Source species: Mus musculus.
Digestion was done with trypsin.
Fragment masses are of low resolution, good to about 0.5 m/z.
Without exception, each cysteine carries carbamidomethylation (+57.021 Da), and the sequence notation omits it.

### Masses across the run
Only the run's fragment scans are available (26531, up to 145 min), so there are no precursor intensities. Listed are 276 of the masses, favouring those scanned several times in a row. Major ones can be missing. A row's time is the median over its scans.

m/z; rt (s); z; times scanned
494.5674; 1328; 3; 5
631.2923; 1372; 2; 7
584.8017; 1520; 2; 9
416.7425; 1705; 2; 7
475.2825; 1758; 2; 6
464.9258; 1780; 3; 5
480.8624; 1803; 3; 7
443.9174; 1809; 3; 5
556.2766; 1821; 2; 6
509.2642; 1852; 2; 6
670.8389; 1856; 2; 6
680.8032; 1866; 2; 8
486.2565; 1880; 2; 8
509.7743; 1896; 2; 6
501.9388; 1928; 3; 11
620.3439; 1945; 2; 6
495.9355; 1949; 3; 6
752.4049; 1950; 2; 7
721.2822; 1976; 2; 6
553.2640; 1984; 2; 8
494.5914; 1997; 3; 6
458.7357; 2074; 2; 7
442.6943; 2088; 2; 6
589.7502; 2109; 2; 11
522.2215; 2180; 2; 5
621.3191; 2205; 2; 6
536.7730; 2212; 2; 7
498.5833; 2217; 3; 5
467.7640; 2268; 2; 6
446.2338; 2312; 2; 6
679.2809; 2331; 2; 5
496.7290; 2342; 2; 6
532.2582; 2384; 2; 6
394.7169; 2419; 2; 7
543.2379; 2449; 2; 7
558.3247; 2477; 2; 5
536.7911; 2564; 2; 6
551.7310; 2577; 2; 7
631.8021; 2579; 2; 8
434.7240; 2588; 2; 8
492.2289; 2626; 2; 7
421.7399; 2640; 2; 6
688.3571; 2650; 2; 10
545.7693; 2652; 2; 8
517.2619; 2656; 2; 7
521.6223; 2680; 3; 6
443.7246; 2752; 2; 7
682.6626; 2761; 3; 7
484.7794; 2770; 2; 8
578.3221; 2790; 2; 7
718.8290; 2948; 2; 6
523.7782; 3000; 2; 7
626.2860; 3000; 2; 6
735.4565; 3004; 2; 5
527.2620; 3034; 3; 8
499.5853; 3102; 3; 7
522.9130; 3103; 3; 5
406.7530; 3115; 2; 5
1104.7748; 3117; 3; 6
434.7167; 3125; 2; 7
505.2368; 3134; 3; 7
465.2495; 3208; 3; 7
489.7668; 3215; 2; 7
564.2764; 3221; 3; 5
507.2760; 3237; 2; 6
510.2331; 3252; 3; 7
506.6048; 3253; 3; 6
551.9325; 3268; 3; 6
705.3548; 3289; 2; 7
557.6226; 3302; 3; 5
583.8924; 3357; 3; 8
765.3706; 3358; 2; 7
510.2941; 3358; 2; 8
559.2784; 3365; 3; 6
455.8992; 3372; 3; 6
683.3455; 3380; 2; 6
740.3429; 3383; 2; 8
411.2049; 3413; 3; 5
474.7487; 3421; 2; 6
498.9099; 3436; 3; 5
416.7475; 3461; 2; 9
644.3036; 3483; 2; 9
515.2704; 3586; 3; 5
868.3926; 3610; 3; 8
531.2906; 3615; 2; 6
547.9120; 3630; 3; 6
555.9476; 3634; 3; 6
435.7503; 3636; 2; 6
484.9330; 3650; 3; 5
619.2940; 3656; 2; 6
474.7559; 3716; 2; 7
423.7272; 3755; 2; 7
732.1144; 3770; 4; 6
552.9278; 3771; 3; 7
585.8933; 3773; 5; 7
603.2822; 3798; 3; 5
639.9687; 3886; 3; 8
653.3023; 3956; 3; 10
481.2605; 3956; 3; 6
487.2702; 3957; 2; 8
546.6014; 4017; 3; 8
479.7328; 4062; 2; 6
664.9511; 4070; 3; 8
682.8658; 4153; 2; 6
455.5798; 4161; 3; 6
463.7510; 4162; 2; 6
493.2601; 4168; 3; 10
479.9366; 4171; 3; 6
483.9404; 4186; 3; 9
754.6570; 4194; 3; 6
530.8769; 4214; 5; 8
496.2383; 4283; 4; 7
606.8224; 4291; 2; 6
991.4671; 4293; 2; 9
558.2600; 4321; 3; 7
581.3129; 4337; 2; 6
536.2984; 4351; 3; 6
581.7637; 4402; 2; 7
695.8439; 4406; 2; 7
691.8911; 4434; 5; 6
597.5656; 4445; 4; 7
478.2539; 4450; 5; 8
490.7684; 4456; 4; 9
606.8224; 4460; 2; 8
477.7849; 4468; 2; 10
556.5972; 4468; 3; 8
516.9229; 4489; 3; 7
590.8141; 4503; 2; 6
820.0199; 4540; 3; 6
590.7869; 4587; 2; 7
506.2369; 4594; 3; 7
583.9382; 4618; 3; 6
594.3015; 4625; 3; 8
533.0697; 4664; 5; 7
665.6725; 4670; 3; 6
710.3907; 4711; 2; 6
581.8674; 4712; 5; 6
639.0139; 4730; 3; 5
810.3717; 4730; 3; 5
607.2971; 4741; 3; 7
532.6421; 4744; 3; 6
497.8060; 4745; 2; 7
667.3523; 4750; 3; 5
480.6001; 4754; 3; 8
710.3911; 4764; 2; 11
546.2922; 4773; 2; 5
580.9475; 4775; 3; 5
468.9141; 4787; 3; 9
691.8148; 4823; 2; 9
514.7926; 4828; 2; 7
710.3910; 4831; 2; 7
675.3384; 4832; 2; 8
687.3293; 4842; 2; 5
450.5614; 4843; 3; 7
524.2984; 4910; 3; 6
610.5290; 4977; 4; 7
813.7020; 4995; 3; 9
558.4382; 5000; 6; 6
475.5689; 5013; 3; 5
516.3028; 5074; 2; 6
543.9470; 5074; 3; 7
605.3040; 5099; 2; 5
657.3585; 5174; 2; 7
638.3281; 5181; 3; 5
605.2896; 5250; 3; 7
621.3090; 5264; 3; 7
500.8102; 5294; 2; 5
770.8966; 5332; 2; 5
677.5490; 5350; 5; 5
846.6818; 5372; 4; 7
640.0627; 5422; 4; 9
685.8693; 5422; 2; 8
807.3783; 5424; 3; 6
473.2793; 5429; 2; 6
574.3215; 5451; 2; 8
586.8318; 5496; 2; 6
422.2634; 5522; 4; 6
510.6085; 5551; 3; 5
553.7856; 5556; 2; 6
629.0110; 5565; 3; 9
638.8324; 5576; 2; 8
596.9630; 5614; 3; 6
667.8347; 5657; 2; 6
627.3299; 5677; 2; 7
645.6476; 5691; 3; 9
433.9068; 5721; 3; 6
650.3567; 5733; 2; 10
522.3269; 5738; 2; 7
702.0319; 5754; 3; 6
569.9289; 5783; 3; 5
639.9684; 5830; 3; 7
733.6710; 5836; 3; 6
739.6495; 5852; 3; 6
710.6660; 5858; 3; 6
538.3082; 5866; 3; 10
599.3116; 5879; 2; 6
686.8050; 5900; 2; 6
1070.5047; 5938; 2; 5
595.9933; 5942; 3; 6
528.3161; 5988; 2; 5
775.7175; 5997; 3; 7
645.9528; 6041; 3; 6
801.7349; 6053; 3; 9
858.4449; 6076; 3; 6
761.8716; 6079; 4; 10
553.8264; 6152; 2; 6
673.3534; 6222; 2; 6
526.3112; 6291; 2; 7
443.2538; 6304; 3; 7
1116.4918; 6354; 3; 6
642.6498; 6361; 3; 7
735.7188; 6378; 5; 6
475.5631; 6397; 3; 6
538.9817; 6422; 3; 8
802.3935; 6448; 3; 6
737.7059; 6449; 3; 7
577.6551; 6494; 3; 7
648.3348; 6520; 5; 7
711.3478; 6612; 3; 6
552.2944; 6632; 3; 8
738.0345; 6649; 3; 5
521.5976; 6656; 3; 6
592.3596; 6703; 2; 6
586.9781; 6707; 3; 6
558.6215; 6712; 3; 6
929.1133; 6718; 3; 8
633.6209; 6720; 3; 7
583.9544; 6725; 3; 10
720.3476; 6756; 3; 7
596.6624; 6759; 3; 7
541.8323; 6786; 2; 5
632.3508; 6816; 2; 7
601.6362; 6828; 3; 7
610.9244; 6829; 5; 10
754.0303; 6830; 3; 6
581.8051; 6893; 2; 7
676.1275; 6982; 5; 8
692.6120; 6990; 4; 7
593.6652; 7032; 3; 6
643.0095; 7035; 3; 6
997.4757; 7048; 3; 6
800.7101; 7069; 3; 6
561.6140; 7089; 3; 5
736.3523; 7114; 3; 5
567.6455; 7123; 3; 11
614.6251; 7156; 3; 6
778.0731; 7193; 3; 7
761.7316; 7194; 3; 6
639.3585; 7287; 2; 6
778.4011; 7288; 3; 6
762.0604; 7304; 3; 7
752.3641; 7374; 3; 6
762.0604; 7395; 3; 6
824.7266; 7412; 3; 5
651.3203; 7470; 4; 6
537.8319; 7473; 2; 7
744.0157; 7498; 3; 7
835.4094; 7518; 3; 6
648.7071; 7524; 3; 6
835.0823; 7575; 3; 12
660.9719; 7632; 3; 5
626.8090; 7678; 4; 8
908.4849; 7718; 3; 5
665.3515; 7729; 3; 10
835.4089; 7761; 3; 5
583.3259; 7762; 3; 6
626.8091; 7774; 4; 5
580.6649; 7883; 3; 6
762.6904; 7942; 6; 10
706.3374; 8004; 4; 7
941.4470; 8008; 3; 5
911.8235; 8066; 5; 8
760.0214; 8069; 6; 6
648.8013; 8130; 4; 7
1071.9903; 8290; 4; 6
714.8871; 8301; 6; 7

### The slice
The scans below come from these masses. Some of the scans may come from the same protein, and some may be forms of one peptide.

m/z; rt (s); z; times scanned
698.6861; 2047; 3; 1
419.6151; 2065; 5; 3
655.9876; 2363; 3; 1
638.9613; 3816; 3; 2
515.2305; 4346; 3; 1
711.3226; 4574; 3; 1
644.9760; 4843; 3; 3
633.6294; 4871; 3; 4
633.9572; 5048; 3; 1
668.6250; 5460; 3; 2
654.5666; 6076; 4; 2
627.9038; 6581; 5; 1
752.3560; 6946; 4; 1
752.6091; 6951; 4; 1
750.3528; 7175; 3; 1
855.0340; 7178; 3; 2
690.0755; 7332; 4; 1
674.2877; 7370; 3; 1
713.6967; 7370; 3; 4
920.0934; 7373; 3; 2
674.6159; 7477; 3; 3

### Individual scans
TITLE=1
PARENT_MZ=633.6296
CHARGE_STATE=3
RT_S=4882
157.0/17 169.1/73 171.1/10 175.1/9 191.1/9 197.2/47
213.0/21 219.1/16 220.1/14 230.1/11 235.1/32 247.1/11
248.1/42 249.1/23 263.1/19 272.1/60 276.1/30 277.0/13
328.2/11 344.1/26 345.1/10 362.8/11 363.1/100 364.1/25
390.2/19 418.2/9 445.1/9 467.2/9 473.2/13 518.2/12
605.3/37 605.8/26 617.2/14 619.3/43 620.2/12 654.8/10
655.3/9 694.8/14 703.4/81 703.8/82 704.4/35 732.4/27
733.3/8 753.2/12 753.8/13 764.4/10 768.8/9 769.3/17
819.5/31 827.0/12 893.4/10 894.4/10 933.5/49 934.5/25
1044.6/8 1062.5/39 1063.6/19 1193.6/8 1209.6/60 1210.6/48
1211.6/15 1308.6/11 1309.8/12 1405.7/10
Peak annotations: 363.1 = b3, 703.8 = y12^2, 1209.6 = y10, 933.5 = y8, 1210.6 = y10 isotope, 619.3 = y5, 248.1 = b2, 1062.5 = y9, 605.3 = y10^2, 819.5 = y7, 276.1 = y2, 732.4 = y6, 364.1 = b3 isotope, 934.5 = y8 isotope, 390.2 = y3, 1063.6 = y9 isotope, 157.0 = y1-18, 769.3 = y13^2, 620.2 = y5 isotope, 518.2 = y4, 1308.6 = y11, 230.1 = b2-18, 1405.7 = y12, 654.8 = y11^2, 175.1 = y1, 467.2 = y8^2, 1044.6 = y9-18, 733.3 = y6 isotope
Top hit: SCDMPVFENSITKNTR
Confidence: 99%

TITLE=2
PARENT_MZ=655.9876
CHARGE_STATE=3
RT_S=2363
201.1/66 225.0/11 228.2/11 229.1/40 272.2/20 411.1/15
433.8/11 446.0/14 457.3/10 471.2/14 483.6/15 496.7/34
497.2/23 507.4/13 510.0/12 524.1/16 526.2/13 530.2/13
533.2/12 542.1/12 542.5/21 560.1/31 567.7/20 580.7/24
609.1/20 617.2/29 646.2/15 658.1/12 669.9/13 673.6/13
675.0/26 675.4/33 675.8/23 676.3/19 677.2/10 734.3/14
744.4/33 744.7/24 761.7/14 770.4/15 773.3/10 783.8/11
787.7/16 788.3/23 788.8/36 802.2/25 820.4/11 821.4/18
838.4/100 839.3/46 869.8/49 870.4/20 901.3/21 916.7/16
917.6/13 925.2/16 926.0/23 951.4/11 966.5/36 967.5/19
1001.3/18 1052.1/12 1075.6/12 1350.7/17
Peak annotations: 838.4 = y6, 201.1 = a2, 869.8 = y14^2, 839.3 = y6 isotope, 229.1 = b2, 966.5 = y7, 496.7 = y12^3, 744.4 = y12^2, 675.4 = y5, 560.1 = y4, 802.2 = b7, 788.3 = y13^2, 901.3 = b8, 272.2 = y2, 967.5 = y7 isotope, 821.4 = y6-17, 1350.7 = y11, 646.2 = b11^2, 533.2 = y8^2, 820.4 = y6-18, 783.8 = b13^2
Top hit: VEYSHGEVVKYDCKPR
Confidence: 99%

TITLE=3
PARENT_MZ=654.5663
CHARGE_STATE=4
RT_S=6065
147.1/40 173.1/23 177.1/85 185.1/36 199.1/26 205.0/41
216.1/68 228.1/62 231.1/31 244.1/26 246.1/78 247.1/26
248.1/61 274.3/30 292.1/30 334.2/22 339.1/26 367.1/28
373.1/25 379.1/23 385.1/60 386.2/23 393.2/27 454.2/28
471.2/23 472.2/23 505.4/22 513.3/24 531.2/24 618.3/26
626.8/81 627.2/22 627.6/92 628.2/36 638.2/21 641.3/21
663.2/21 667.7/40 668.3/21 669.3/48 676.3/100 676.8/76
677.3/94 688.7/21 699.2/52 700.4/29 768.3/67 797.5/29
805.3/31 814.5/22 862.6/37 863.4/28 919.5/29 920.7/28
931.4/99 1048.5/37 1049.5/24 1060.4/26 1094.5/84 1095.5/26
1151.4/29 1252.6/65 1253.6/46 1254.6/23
Peak annotations: 626.8 = y10^2, 676.8 = y11^2, 1252.6 = y10, 228.1 = b2, 248.1 = y2, 385.1 = y3, 699.2 = b6, 1253.6 = y10 isotope, 147.1 = y1, 862.6 = b7, 1048.5 = y8, 805.3 = y6, 700.4 = b6 isotope, 919.5 = y7, 1151.4 = b9, 454.2 = b4-17, 1049.5 = y8 isotope, 513.3 = y4, 471.2 = b4
Top hit: LNDKLDYECLVGFENEYKHTK
Confidence: 99%

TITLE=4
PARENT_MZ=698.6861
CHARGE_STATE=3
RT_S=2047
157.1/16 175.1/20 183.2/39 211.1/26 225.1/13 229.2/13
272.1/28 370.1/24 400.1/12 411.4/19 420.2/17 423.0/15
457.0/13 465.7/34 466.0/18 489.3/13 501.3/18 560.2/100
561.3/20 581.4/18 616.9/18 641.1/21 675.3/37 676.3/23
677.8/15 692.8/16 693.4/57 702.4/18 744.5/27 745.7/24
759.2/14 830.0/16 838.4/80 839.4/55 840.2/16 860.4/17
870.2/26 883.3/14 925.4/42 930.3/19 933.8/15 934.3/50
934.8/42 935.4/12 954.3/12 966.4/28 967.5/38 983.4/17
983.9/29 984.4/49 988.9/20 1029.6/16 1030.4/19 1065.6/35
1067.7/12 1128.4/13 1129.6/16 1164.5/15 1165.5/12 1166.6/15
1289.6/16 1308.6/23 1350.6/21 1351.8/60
Against scan 2, this peptide measures about 128.10 Da heavier. Shared peaks include scan 2's y2, y4, y5, y6, y7 and y11. Moved by the same mass, divided by the ion's charge: that scan's b7 to 930.3 (b8 here), b8 to 1029.6 (b9 here), y14^2 to 934.3 (y15^2 here).
Peak annotations: 560.2 = y4, 838.4 = y6, 839.4 = y6 isotope, 934.3 = y15^2, 675.3 = y5, 1065.6 = y8, 465.7 = b8^2, 983.9 = y16^2, 966.4 = y7, 272.1 = y2, 744.5 = y12^2 or b6, 211.1 = b2-17, 1350.6 = y11, 561.3 = y4 isotope, 175.1 = y1, 930.3 = b8, 157.1 = y1-18, 1029.6 = b9, 692.8 = p-18^3, 1164.5 = y9, 1128.4 = b10, 1165.5 = y9 isotope, 400.1 = y3
Top hit: KVEYSHGEVVKYDCKPR
Confidence: 99%

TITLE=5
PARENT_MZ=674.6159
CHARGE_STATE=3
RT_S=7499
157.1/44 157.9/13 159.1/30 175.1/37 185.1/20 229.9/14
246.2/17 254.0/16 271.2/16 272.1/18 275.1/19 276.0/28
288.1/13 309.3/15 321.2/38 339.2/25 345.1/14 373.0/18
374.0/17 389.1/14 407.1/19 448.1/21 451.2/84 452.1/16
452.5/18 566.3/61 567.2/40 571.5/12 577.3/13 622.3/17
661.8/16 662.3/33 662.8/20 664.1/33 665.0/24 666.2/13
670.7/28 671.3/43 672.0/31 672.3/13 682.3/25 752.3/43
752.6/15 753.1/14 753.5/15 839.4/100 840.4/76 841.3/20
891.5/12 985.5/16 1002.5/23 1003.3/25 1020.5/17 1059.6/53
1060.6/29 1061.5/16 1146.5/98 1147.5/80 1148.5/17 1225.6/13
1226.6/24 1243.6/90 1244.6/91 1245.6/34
Peak annotations: 839.4 = y6, 1146.5 = y9, 1243.6 = y10, 451.2 = y3, 1147.5 = y9 isotope, 566.3 = y4, 1059.6 = y8, 157.1 = y1-18, 752.3 = y5, 175.1 = y1, 159.1 = imm W, 1060.6 = y8 isotope, 670.7 = y11^2, 276.0 = b2, 1003.3 = b10-17, 682.3 = b6, 1226.6 = y10-17, 1002.5 = y7, 448.1 = b4, 373.0 = b3-18, 622.3 = y10^2, 1020.5 = b10, 661.8 = y11-18^2, 452.1 = y3 isotope, 271.2 = y2-17, 288.1 = y2
Top hit: CDN(deam)GFSPPSGYSWDYLR
Confidence: 90%

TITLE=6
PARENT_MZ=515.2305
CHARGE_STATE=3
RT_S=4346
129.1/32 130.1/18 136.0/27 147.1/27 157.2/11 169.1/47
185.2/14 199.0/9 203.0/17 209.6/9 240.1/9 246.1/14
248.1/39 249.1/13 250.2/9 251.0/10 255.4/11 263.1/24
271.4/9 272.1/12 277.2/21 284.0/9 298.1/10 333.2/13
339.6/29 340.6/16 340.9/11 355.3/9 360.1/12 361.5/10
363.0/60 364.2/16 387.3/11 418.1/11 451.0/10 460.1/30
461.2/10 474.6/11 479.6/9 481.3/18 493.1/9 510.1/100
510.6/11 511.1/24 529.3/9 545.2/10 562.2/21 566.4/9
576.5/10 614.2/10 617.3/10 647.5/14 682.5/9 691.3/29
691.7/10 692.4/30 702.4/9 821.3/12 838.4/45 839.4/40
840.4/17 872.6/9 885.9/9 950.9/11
Peak annotations: 510.1 = b4, 363.0 = b3, 838.4 = y7, 248.1 = y2, 129.1 = y1-18, 691.3 = y6, 147.1 = y1, 562.2 = y5, 364.2 = b3 isotope
Top hit: SCDM(ox)PVFENSITK
Confidence: 99%

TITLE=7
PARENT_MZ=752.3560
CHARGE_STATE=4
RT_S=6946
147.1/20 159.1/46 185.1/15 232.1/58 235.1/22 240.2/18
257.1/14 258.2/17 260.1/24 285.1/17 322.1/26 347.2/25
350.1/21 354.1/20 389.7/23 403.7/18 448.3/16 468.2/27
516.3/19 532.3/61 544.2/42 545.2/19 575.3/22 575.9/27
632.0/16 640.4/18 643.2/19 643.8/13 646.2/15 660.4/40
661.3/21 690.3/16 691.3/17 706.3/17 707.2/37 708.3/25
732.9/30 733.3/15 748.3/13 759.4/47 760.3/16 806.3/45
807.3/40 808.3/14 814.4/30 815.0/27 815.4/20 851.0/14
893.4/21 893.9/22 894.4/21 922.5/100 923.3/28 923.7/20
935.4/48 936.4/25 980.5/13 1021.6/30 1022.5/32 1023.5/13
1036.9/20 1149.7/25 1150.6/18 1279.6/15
Peak annotations: 922.5 = y8, 532.3 = y5, 232.1 = a2, 935.4 = b7, 759.4 = y7, 159.1 = imm W, 806.3 = b6, 544.2 = b4, 660.4 = y6, 707.2 = b5, 814.4 = y13^2, 732.9 = y12^2, 1021.6 = y9, 923.3 = y8 isotope, 468.2 = b7^2, 1149.7 = y10, 936.4 = b7 isotope, 347.2 = y3, 260.1 = y2 or b2, 575.3 = y10^2, 893.4 = y15^2, 661.3 = y6 isotope, 354.1 = b5^2, 147.1 = y1, 545.2 = b4 isotope, 403.7 = b6^2, 760.3 = y7 isotope
Top hit: CVFHYVENGDSAYWEKVYVQGQSLK
Confidence: 99%

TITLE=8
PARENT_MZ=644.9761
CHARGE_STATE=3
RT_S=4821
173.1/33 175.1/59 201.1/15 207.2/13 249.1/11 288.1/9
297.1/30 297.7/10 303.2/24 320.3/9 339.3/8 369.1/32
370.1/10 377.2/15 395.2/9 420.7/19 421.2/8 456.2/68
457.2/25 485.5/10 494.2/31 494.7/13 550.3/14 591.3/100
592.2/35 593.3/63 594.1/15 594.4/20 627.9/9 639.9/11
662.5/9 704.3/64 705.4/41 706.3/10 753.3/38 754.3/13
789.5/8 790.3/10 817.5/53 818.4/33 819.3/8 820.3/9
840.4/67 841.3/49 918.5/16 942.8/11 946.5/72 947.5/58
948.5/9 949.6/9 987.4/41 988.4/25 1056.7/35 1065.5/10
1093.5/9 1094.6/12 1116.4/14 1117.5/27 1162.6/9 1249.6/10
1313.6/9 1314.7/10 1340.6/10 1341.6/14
Peak annotations: 591.3 = b5, 946.5 = b8, 456.2 = y4, 840.4 = y7, 704.3 = b6, 593.3 = y5, 175.1 = y1, 817.5 = b7, 987.4 = y8, 753.3 = y6, 592.2 = b5 isotope, 818.4 = b7 isotope, 369.1 = y3, 494.2 = y8^2, 297.1 = y5^2, 988.4 = y8 isotope, 457.2 = y4 isotope, 303.2 = b2-17, 420.7 = y7^2, 594.1 = y5 isotope, 377.2 = y6^2, 1116.4 = y9, 754.3 = y6 isotope, 1340.6 = b11, 370.1 = y3 isotope, 1162.6 = b10-18, 1093.5 = b9, 320.3 = b2, 789.5 = a7
Top hit: YRVGDLLEFSCHSGHR
Confidence: 99%

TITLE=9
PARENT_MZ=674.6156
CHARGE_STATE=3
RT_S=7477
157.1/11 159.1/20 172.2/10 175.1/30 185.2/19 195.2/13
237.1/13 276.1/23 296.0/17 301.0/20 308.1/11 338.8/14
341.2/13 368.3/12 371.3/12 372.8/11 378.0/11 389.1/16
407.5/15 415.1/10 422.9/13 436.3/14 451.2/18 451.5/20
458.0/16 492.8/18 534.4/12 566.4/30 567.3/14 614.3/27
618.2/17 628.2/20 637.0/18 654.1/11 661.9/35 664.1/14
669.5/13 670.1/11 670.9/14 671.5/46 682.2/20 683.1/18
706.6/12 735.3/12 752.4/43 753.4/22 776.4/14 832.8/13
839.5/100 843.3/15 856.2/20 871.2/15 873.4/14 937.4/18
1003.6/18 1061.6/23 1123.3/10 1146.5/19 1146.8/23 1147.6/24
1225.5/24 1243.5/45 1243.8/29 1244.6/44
Peak annotations: 839.5 = y6, 1243.5 = y10, 752.4 = y5, 661.9 = y11-18^2, 175.1 = y1, 566.4 = y4, 276.1 = b2, 753.4 = y5 isotope, 451.5 = y3, 682.2 = b6, 159.1 = imm W, 1146.5 = y9, 670.9 = y11^2, 567.3 = y4 isotope, 735.3 = y5-17, 157.1 = y1-18
Top hit: CDN(deam)GFSPPSGYSWDYLR
Confidence: 40%

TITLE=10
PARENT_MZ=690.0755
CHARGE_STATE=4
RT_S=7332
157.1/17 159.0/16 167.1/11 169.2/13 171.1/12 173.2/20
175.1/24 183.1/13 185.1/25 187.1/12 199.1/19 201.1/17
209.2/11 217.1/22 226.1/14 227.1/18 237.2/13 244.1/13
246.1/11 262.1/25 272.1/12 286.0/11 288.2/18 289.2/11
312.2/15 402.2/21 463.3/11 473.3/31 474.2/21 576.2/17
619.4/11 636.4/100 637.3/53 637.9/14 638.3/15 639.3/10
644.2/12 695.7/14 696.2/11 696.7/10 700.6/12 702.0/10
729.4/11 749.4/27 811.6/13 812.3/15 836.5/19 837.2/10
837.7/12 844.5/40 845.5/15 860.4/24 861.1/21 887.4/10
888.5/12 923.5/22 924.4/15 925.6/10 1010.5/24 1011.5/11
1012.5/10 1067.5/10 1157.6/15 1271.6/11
Peak annotations: 636.4 = y5, 637.3 = y5 isotope, 473.3 = y4, 749.4 = y6, 262.1 = b2, 1010.5 = y9, 175.1 = y1, 923.5 = y8, 402.2 = y3, 836.5 = y7, 157.1 = y1-18, 924.4 = y8 isotope, 237.2 = y4^2, 244.1 = b2-18, 272.1 = y2-17, 619.4 = y5-17, 1011.5 = y9 isotope, 1271.6 = b12, 289.2 = y2, 887.4 = y16^2
Top hit: TCSASDIHIDNGFLSESSSIYALNR
Confidence: 99%

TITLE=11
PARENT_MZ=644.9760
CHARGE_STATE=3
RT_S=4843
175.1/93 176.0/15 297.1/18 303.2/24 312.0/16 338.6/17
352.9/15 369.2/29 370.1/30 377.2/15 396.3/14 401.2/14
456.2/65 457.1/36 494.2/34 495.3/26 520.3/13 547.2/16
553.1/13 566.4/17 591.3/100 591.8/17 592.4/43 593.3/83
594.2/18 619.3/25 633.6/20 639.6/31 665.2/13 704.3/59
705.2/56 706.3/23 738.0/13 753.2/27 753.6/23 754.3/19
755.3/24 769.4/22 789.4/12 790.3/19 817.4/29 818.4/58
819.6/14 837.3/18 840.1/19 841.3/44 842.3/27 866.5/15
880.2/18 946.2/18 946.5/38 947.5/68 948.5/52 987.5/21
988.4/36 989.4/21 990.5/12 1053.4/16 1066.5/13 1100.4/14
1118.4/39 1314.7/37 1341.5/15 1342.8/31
Same precursor as scan 8 and at about the same time. Recurring here: that scan's y3, y4, y5, y5^2, y6, y6^2, y8 and y8^2.
Peak annotations: 591.3 = b5, 175.1 = y1, 593.3 = y5, 456.2 = y4, 704.3 = b6, 946.5 = b8, 494.2 = y8^2, 1342.8 = y11, 369.2 = y3, 817.4 = b7, 753.2 = y6, 303.2 = b2-17, 987.5 = y8, 880.2 = b15^2, 594.2 = y5 isotope, 297.1 = y5^2, 312.0 = y2, 547.2 = b9^2, 377.2 = y6^2, 352.9 = b6^2, 401.2 = b3-18
Top hit: YRVGDLLEFSCHSGHR
Confidence: 99%

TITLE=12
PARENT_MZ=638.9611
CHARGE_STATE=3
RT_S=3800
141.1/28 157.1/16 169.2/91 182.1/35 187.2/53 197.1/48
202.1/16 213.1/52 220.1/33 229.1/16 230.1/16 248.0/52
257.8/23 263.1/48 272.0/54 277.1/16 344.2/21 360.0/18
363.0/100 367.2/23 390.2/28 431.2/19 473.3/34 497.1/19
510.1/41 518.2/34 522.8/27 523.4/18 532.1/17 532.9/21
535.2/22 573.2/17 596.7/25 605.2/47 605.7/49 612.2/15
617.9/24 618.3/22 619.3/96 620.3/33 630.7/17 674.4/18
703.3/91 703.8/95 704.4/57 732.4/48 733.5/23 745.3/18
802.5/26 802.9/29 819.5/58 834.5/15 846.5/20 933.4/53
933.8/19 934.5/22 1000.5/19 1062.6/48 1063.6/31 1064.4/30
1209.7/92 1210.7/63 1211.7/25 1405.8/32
Against scan 1, this peptide measures about 15.99 Da heavier. The peaks in common include scan 1's y6, y7, y8, y9, y10, y10^2, y12 and y12^2.
Peak annotations: 363.0 = b3, 619.3 = y5, 703.8 = y12^2, 1209.7 = y10, 1210.7 = y10 isotope, 819.5 = y7, 933.4 = y8, 248.0 = b2, 605.7 = y10^2, 732.4 = y6, 1062.6 = y9, 510.1 = b4, 518.2 = y4, 620.3 = y5 isotope, 220.1 = a2, 1405.8 = y12, 1063.6 = y9 isotope, 390.2 = y3, 522.8 = y9-18^2, 802.5 = y7-17, 596.7 = y10-17^2 or y10-18^2, 733.5 = y6 isotope, 532.1 = y9^2, 157.1 = y1-18, 834.5 = y14^2
Top hit: SCDM(ox)PVFENSITKNTR
Confidence: 99%

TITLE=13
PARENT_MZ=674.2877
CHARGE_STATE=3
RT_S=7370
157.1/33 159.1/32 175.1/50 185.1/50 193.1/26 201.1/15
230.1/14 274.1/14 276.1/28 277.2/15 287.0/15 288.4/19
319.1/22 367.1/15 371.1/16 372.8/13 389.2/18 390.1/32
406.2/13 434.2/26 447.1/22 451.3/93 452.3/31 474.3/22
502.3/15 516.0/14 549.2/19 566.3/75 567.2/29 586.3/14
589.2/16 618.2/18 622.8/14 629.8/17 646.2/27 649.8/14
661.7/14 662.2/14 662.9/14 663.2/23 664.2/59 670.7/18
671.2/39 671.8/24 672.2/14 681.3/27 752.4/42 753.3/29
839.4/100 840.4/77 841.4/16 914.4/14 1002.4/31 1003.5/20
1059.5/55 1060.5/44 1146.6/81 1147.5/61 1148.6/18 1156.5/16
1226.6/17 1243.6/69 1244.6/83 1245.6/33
Compared with scan 5, the neutral mass is about 0.98 Da lighter. Recurring here: that scan's y4, y5, y6, y7, y8, y9, y10 and y11^2.
Peak annotations: 839.4 = y6, 451.3 = y3, 1146.6 = y9, 566.3 = y4, 1243.6 = y10, 1147.5 = y9 isotope, 664.2 = b6-17, 1059.5 = y8, 175.1 = y1, 1060.5 = y8 isotope, 752.4 = y5, 671.2 = y11^2, 157.1 = y1-18, 390.1 = b3, 159.1 = imm W, 452.3 = y3 isotope, 1002.4 = y7, 567.2 = y4 isotope, 276.1 = b2, 681.3 = b6, 663.2 = b6-18, 447.1 = b4, 1003.5 = y7 isotope
Top hit: CDNGFSPPSGYSWDYLR
Confidence: 99%

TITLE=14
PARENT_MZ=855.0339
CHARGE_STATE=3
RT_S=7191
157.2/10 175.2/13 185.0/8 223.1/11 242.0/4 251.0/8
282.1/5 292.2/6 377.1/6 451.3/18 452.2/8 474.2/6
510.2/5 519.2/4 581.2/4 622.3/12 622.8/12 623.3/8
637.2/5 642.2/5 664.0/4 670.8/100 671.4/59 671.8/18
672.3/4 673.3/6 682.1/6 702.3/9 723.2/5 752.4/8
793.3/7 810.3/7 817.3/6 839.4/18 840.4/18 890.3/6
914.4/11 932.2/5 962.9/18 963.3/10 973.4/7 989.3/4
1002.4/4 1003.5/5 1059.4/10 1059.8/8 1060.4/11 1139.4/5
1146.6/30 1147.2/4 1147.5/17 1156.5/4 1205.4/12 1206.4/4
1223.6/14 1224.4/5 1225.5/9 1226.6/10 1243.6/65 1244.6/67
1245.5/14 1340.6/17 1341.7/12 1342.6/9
Against scan 5, the neutral mass is about 541.25 Da heavier. Shared peaks include scan 5's y1, y3, y5, y6, y9, y10, y10^2 and y11^2. Shifted by that mass: scan 5's b2 to 817.3 (b6 here), b4 to 989.3 (b8 here), b6 to 1223.6 (b10 here).
Peak annotations: 670.8 = y11^2, 1243.6 = y10, 1146.6 = y9, 451.3 = y3, 839.4 = y6, 1340.6 = y11, 1223.6 = b10, 175.2 = y1, 1341.7 = y11 isotope, 622.3 = y10^2, 1205.4 = b10-18, 223.1 = a2, 914.4 = b7-18, 1226.6 = y10-17, 157.2 = y1-18, 702.3 = b5, 752.4 = y5, 251.0 = b2, 817.3 = b6, 1224.4 = b10 isotope, 1206.4 = b10-18 isotope, 989.3 = b8
Top hit: YSYKCDN(deam)GFSPPSGYSWDYLR
Confidence: 98%

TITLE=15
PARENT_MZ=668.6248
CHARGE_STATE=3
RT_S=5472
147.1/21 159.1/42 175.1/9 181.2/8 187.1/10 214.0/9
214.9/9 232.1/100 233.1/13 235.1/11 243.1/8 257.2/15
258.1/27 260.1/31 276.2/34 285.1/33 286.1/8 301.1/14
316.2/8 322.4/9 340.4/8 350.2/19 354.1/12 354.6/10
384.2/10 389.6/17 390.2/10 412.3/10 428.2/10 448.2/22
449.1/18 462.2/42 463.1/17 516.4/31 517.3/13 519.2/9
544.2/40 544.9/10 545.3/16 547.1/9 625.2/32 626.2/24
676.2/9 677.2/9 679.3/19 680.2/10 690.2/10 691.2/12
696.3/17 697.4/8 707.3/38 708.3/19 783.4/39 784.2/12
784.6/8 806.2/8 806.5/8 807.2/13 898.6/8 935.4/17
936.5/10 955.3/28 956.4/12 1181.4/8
Compared with scan 7, this peptide measures about 1002.54 Da lighter. The peaks in common include scan 7's b4, b5, b5^2, b6, b7 and y1.
Peak annotations: 232.1 = a2, 159.1 = imm W, 462.2 = y3, 544.2 = b4, 783.4 = y6, 707.3 = b5, 276.2 = y2, 625.2 = y4, 260.1 = b2, 516.4 = b8-18^2, 955.3 = y8, 258.1 = y2-18, 147.1 = y1, 708.3 = b5 isotope, 679.3 = y5-17 or a5, 463.1 = y3 isotope, 935.4 = b7, 696.3 = y5, 354.1 = b5^2, 956.4 = y8 isotope, 784.2 = y6 isotope, 544.9 = b9-18^2, 936.5 = b7 isotope, 1181.4 = y10-17, 697.4 = y5 isotope, 806.5 = b6
Top hit: CVFHYVENGDSAYWEK
Confidence: 99%

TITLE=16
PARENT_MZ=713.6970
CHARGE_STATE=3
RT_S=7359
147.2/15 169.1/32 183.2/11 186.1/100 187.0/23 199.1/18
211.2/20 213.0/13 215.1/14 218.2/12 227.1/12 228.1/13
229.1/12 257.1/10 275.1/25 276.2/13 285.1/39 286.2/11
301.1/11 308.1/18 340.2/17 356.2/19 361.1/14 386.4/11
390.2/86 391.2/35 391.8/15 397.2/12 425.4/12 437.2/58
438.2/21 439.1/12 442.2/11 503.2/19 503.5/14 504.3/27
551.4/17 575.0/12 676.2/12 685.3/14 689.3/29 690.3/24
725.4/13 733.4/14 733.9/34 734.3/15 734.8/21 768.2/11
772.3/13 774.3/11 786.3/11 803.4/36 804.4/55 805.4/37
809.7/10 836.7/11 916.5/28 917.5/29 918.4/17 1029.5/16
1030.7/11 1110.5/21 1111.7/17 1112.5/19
Peak annotations: 186.1 = b2, 390.2 = y4, 285.1 = b3, 803.4 = y8, 733.9 = y14^2, 689.3 = y7, 916.5 = y9, 275.1 = y3, 1110.5 = b11, 503.2 = y5, 356.2 = b4, 1029.5 = y10, 147.2 = y1, 218.2 = y2, 786.3 = y8-17, 1030.7 = y10 isotope, 257.1 = a3 or y3-18
Top hit: GQVASCAPPLEILNGEIN(deam)GAK
Confidence: 98%

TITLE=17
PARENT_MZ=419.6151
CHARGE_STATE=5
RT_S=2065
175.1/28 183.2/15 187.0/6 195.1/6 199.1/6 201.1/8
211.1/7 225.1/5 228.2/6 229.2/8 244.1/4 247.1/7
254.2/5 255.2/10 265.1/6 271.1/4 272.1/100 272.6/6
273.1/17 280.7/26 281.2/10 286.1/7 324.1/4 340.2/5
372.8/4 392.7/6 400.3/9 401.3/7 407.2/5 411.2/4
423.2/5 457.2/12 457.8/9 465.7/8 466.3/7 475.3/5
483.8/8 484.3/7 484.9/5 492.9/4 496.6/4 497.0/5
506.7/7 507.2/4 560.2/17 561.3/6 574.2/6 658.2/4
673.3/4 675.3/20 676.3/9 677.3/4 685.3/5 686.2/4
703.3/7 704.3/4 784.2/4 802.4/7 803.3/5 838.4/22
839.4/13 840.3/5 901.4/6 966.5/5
The same neutral mass as scan 4, at another charge and at about the same time. The peaks in common include scan 4's b8^2, y1, y2, y3, y4, y5, y6 and y7.
Peak annotations: 272.1 = y2, 175.1 = y1, 280.7 = y4^2, 838.4 = y6, 675.3 = y5, 560.2 = y4, 839.4 = y6 isotope, 255.2 = y2-17, 400.3 = y3, 676.3 = y5 isotope, 201.1 = y3^2, 483.8 = y7^2, 465.7 = b8^2, 211.1 = b2-17, 561.3 = y4 isotope, 228.2 = b2, 340.2 = b3-17, 966.5 = y7, 254.2 = y2-18
Top hit: KVEYSHGEVVKYDCKPR
Confidence: 99%

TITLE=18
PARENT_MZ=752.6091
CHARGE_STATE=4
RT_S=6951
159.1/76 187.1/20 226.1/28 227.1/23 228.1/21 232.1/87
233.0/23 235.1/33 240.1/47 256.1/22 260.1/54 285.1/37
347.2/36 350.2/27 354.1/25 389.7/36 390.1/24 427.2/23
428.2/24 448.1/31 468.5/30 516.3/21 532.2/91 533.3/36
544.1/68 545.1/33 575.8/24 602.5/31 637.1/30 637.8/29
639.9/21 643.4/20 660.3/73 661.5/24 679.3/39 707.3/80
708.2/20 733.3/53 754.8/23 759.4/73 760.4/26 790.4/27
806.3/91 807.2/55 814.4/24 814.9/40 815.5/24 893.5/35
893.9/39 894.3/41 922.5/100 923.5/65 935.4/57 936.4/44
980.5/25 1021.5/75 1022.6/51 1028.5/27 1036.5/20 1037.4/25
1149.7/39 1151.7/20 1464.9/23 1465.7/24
Peak annotations: 922.5 = y8, 532.2 = y5, 806.3 = b6, 232.1 = a2, 707.3 = b5, 159.1 = imm W, 1021.5 = y9, 759.4 = y7, 660.3 = y6, 544.1 = b4, 923.5 = y8 isotope, 935.4 = b7, 807.2 = b6 isotope, 260.1 = y2, 733.3 = y12^2, 1022.6 = y9 isotope, 936.4 = b7 isotope, 814.9 = y13^2, 1149.7 = y10, 893.9 = y15^2, 533.3 = y5 isotope, 347.2 = y3, 545.1 = b4 isotope, 468.5 = b7^2, 760.4 = y7 isotope, 354.1 = b5^2, 575.8 = y10^2, 390.1 = b3-17, 1465.7 = y12 isotope, 661.5 = y6 isotope, 1464.9 = y12, 639.9 = y11^2, 516.3 = a4 or b8-18^2, 643.4 = y6-17, 1036.5 = y18^2, 708.2 = b5 isotope
Top hit: CVFHYVENGDSAYWEKVYVQGQSLK as its M+1 isotope
Confidence: 99%

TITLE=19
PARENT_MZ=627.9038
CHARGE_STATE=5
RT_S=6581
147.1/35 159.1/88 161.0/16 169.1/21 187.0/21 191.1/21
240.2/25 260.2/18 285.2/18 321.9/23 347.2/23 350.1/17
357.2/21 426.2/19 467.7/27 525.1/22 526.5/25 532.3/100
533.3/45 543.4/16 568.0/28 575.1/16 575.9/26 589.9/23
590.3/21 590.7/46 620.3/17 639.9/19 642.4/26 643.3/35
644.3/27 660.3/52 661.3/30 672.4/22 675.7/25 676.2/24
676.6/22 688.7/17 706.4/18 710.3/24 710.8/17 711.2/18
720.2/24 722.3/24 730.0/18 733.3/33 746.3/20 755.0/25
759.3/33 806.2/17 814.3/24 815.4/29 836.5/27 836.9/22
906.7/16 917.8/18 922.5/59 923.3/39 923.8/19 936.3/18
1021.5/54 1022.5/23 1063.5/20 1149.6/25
Relative to scan 7, this peptide measures about 129.09 Da heavier. Shared peaks include that scan's y3, y5, y6, y7, y8, y9, y10 and y13^2. Moved by the same mass, divided by the ion's charge: scan 7's y10^2 to 639.9 (y11^2 here).
Peak annotations: 532.3 = y5, 159.1 = imm W, 922.5 = y8, 1021.5 = y9, 660.3 = y6, 533.3 = y5 isotope, 923.3 = y8 isotope, 643.3 = y6-17, 147.1 = y1, 759.3 = y7, 836.5 = b14^2, 467.7 = b7^2, 755.0 = b13^2, 675.7 = b11^2, 1149.6 = y10, 814.3 = y13^2, 589.9 = b9^2, 1022.5 = y9 isotope, 347.2 = y3, 672.4 = b5, 1063.5 = b8, 639.9 = y11^2, 260.2 = y2
Top hit: KCVFHYVEN(deam)GDSAYWEKVYVQGQSLK
Confidence: 95%

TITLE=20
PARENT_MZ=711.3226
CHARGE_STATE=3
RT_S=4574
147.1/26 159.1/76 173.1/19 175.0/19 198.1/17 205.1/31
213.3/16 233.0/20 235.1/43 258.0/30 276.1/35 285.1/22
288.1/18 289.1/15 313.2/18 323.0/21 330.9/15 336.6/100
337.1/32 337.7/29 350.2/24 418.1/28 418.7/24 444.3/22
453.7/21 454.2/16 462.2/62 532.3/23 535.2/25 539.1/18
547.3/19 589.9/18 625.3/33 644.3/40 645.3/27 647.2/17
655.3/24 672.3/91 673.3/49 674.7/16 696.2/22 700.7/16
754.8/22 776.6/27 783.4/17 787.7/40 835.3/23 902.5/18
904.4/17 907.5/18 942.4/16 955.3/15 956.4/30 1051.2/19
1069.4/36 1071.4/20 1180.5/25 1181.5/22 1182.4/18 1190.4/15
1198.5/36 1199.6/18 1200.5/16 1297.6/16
Relative to scan 15, the neutral mass is about 128.09 Da heavier. The peaks in common include that scan's y1, y2, y3, y4, y5, y6 and y8. Moved by the same mass: scan 15's b4 to 672.3 (b5 here), b5 to 835.3 (b6 here).
Peak annotations: 336.6 = b5^2, 672.3 = b5, 159.1 = imm W, 462.2 = y3, 673.3 = b5 isotope, 644.3 = a5, 1069.4 = y9, 1198.5 = y10, 276.1 = y2, 625.3 = y4, 147.1 = y1, 535.2 = b4 or y9^2, 418.7 = b6^2, 655.3 = b5-17, 532.3 = b8^2, 835.3 = b6, 696.2 = y5, 754.8 = b13^2, 313.2 = y4^2, 1199.6 = y10 isotope, 783.4 = y6, 1297.6 = y11, 955.3 = y8
Top hit: KCVFHYVENGDSAYWEK
Confidence: 99%

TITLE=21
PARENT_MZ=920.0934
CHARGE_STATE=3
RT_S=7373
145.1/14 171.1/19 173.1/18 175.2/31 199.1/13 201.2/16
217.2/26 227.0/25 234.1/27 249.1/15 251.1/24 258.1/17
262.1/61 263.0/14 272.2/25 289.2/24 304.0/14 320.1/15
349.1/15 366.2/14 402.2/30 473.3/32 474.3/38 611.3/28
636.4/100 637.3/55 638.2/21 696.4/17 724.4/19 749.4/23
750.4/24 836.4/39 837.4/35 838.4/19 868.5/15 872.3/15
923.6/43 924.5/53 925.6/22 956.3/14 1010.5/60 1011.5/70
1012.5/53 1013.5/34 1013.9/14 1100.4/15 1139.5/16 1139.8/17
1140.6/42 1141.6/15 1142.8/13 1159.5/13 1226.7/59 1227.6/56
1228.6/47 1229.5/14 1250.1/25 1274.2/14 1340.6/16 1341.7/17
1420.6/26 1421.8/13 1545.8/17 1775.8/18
Peak annotations: 636.4 = y5, 262.1 = b2, 1010.5 = y9, 1226.7 = y11, 1227.6 = y11 isotope, 637.3 = y5 isotope, 923.6 = y8, 836.4 = y7, 473.3 = y4, 175.2 = y1, 402.2 = y3, 234.1 = a2, 272.2 = y2-17, 289.2 = y2, 749.4 = y6, 1139.5 = y10, 872.3 = b8, 1100.4 = b10, 349.1 = b3, 145.1 = y2^2
Top hit: TCSASDIHIDN(deam)GFLSESSSIYALNR
Confidence: 45%
Not ruled out: TCSASDIHIDNGFLSESSSIYALN(deam)R, 45%
The peaks do not settle the modification site.

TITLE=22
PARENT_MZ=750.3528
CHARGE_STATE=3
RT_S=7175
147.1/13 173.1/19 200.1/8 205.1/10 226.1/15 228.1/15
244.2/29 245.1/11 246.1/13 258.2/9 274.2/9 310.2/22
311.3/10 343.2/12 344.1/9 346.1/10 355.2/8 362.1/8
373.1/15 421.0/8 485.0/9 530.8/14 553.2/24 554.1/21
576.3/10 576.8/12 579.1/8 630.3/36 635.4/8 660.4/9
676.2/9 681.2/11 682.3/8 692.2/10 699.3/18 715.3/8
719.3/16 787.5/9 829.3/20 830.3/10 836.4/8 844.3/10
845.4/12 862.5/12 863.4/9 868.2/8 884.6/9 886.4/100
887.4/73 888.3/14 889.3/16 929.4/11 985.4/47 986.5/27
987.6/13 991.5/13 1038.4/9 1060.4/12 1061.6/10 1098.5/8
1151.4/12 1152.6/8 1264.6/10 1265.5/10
Compared with scan 3, this peptide measures about 366.20 Da lighter. Recurring here: that scan's b2, b6, b7, b9 and y1. Moved by the same mass: that scan's y7 to 553.2 (y4 here), y10 to 886.4 (y7 here).
Peak annotations: 886.4 = y7, 887.4 = y7 isotope, 985.4 = y8, 986.5 = y8 isotope, 553.2 = y4, 310.2 = y2, 829.3 = y6, 699.3 = b6, 228.1 = b2, 147.1 = y1, 991.5 = b8, 845.4 = b7-17, 343.2 = b3, 1151.4 = b9, 862.5 = b7, 1264.6 = b10, 1265.5 = b10 isotope, 576.3 = b9^2, 830.3 = y6 isotope, 200.1 = a2, 1098.5 = y9
Top hit: LNDKLDYECLVGFENEYK
Confidence: 99%

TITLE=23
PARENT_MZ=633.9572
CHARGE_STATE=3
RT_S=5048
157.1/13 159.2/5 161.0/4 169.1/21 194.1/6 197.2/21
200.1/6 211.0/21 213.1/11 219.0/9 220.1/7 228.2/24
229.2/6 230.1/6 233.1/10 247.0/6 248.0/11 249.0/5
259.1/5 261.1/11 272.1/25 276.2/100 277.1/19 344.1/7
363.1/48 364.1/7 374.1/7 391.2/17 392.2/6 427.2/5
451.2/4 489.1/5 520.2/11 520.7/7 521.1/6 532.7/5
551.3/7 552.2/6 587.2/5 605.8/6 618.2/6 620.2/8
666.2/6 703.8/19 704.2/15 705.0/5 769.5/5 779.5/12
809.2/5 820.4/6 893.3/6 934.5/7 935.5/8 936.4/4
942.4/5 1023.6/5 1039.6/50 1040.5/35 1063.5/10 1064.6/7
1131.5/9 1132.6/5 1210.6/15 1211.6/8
Against scan 1, the neutral mass is about 0.98 Da heavier. Recurring here: that scan's b2, b3, y2, y12^2 and y13^2.
Peak annotations: 276.2 = y2, 363.1 = b3, 703.8 = y12^2, 391.2 = y3, 1210.6 = y10, 157.1 = y1-18, 248.0 = b2, 1063.5 = y9, 620.2 = y5, 1211.6 = y10 isotope, 364.1 = b3 isotope, 374.1 = y3-17, 1064.6 = y9 isotope, 934.5 = y8, 820.4 = y7, 605.8 = y10^2, 769.5 = y13^2
Top hit: SCDMPVFENSITKN(deam)TR
Confidence: 98%

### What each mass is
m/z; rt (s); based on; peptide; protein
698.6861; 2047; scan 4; KVEYSHGEVVKYDCKPR; Cfh
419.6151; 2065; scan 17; KVEYSHGEVVKYDCKPR; Cfh
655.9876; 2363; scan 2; VEYSHGEVVKYDCKPR; Cfh
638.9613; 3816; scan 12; SCDM(ox)PVFENSITKNTR; Cfh
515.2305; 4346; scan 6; SCDM(ox)PVFENSITK; Cfh
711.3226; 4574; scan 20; KCVFHYVENGDSAYWEK; Cfh
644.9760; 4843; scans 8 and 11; YRVGDLLEFSCHSGHR; Cfh
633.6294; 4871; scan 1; SCDMPVFENSITKNTR; Cfh
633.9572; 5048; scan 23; SCDMPVFENSITKN(deam)TR; Cfh
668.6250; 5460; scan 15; CVFHYVENGDSAYWEK; Cfh
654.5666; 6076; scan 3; LNDKLDYECLVGFENEYKHTK; Cfh
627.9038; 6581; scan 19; KCVFHYVEN(deam)GDSAYWEKVYVQGQSLK; Cfh
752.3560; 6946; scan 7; CVFHYVENGDSAYWEKVYVQGQSLK; Cfh
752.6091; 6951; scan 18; CVFHYVENGDSAYWEKVYVQGQSLK as its M+1 isotope; Cfh
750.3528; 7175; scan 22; LNDKLDYECLVGFENEYK; Cfh
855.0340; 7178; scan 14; YSYKCDN(deam)GFSPPSGYSWDYLR; Cfh
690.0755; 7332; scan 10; TCSASDIHIDNGFLSESSSIYALNR; Cfh
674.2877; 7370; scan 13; CDNGFSPPSGYSWDYLR; Cfh
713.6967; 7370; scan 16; GQVASCAPPLEILNGEIN(deam)GAK; Cfh
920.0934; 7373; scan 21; TCSASDIHIDN(deam)GFLSESSSIYALNR (site uncertain); Cfh
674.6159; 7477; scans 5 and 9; CDN(deam)GFSPPSGYSWDYLR; Cfh

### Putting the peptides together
- Scans 1, 2, 3, 4, 5, 6, 7, 8, 10, 11, 12, 13, 14, 15, 16, 17, 18, 19, 20, 21, 22 and 23: 15 peptides of Complement factor H (Cfh, P06909). These scans cover residues 353-373, 388-413, 447-471, 508-523, 528-548, 587-602 and 624-661 of its 1234 residues. Scan 9 may belong here too.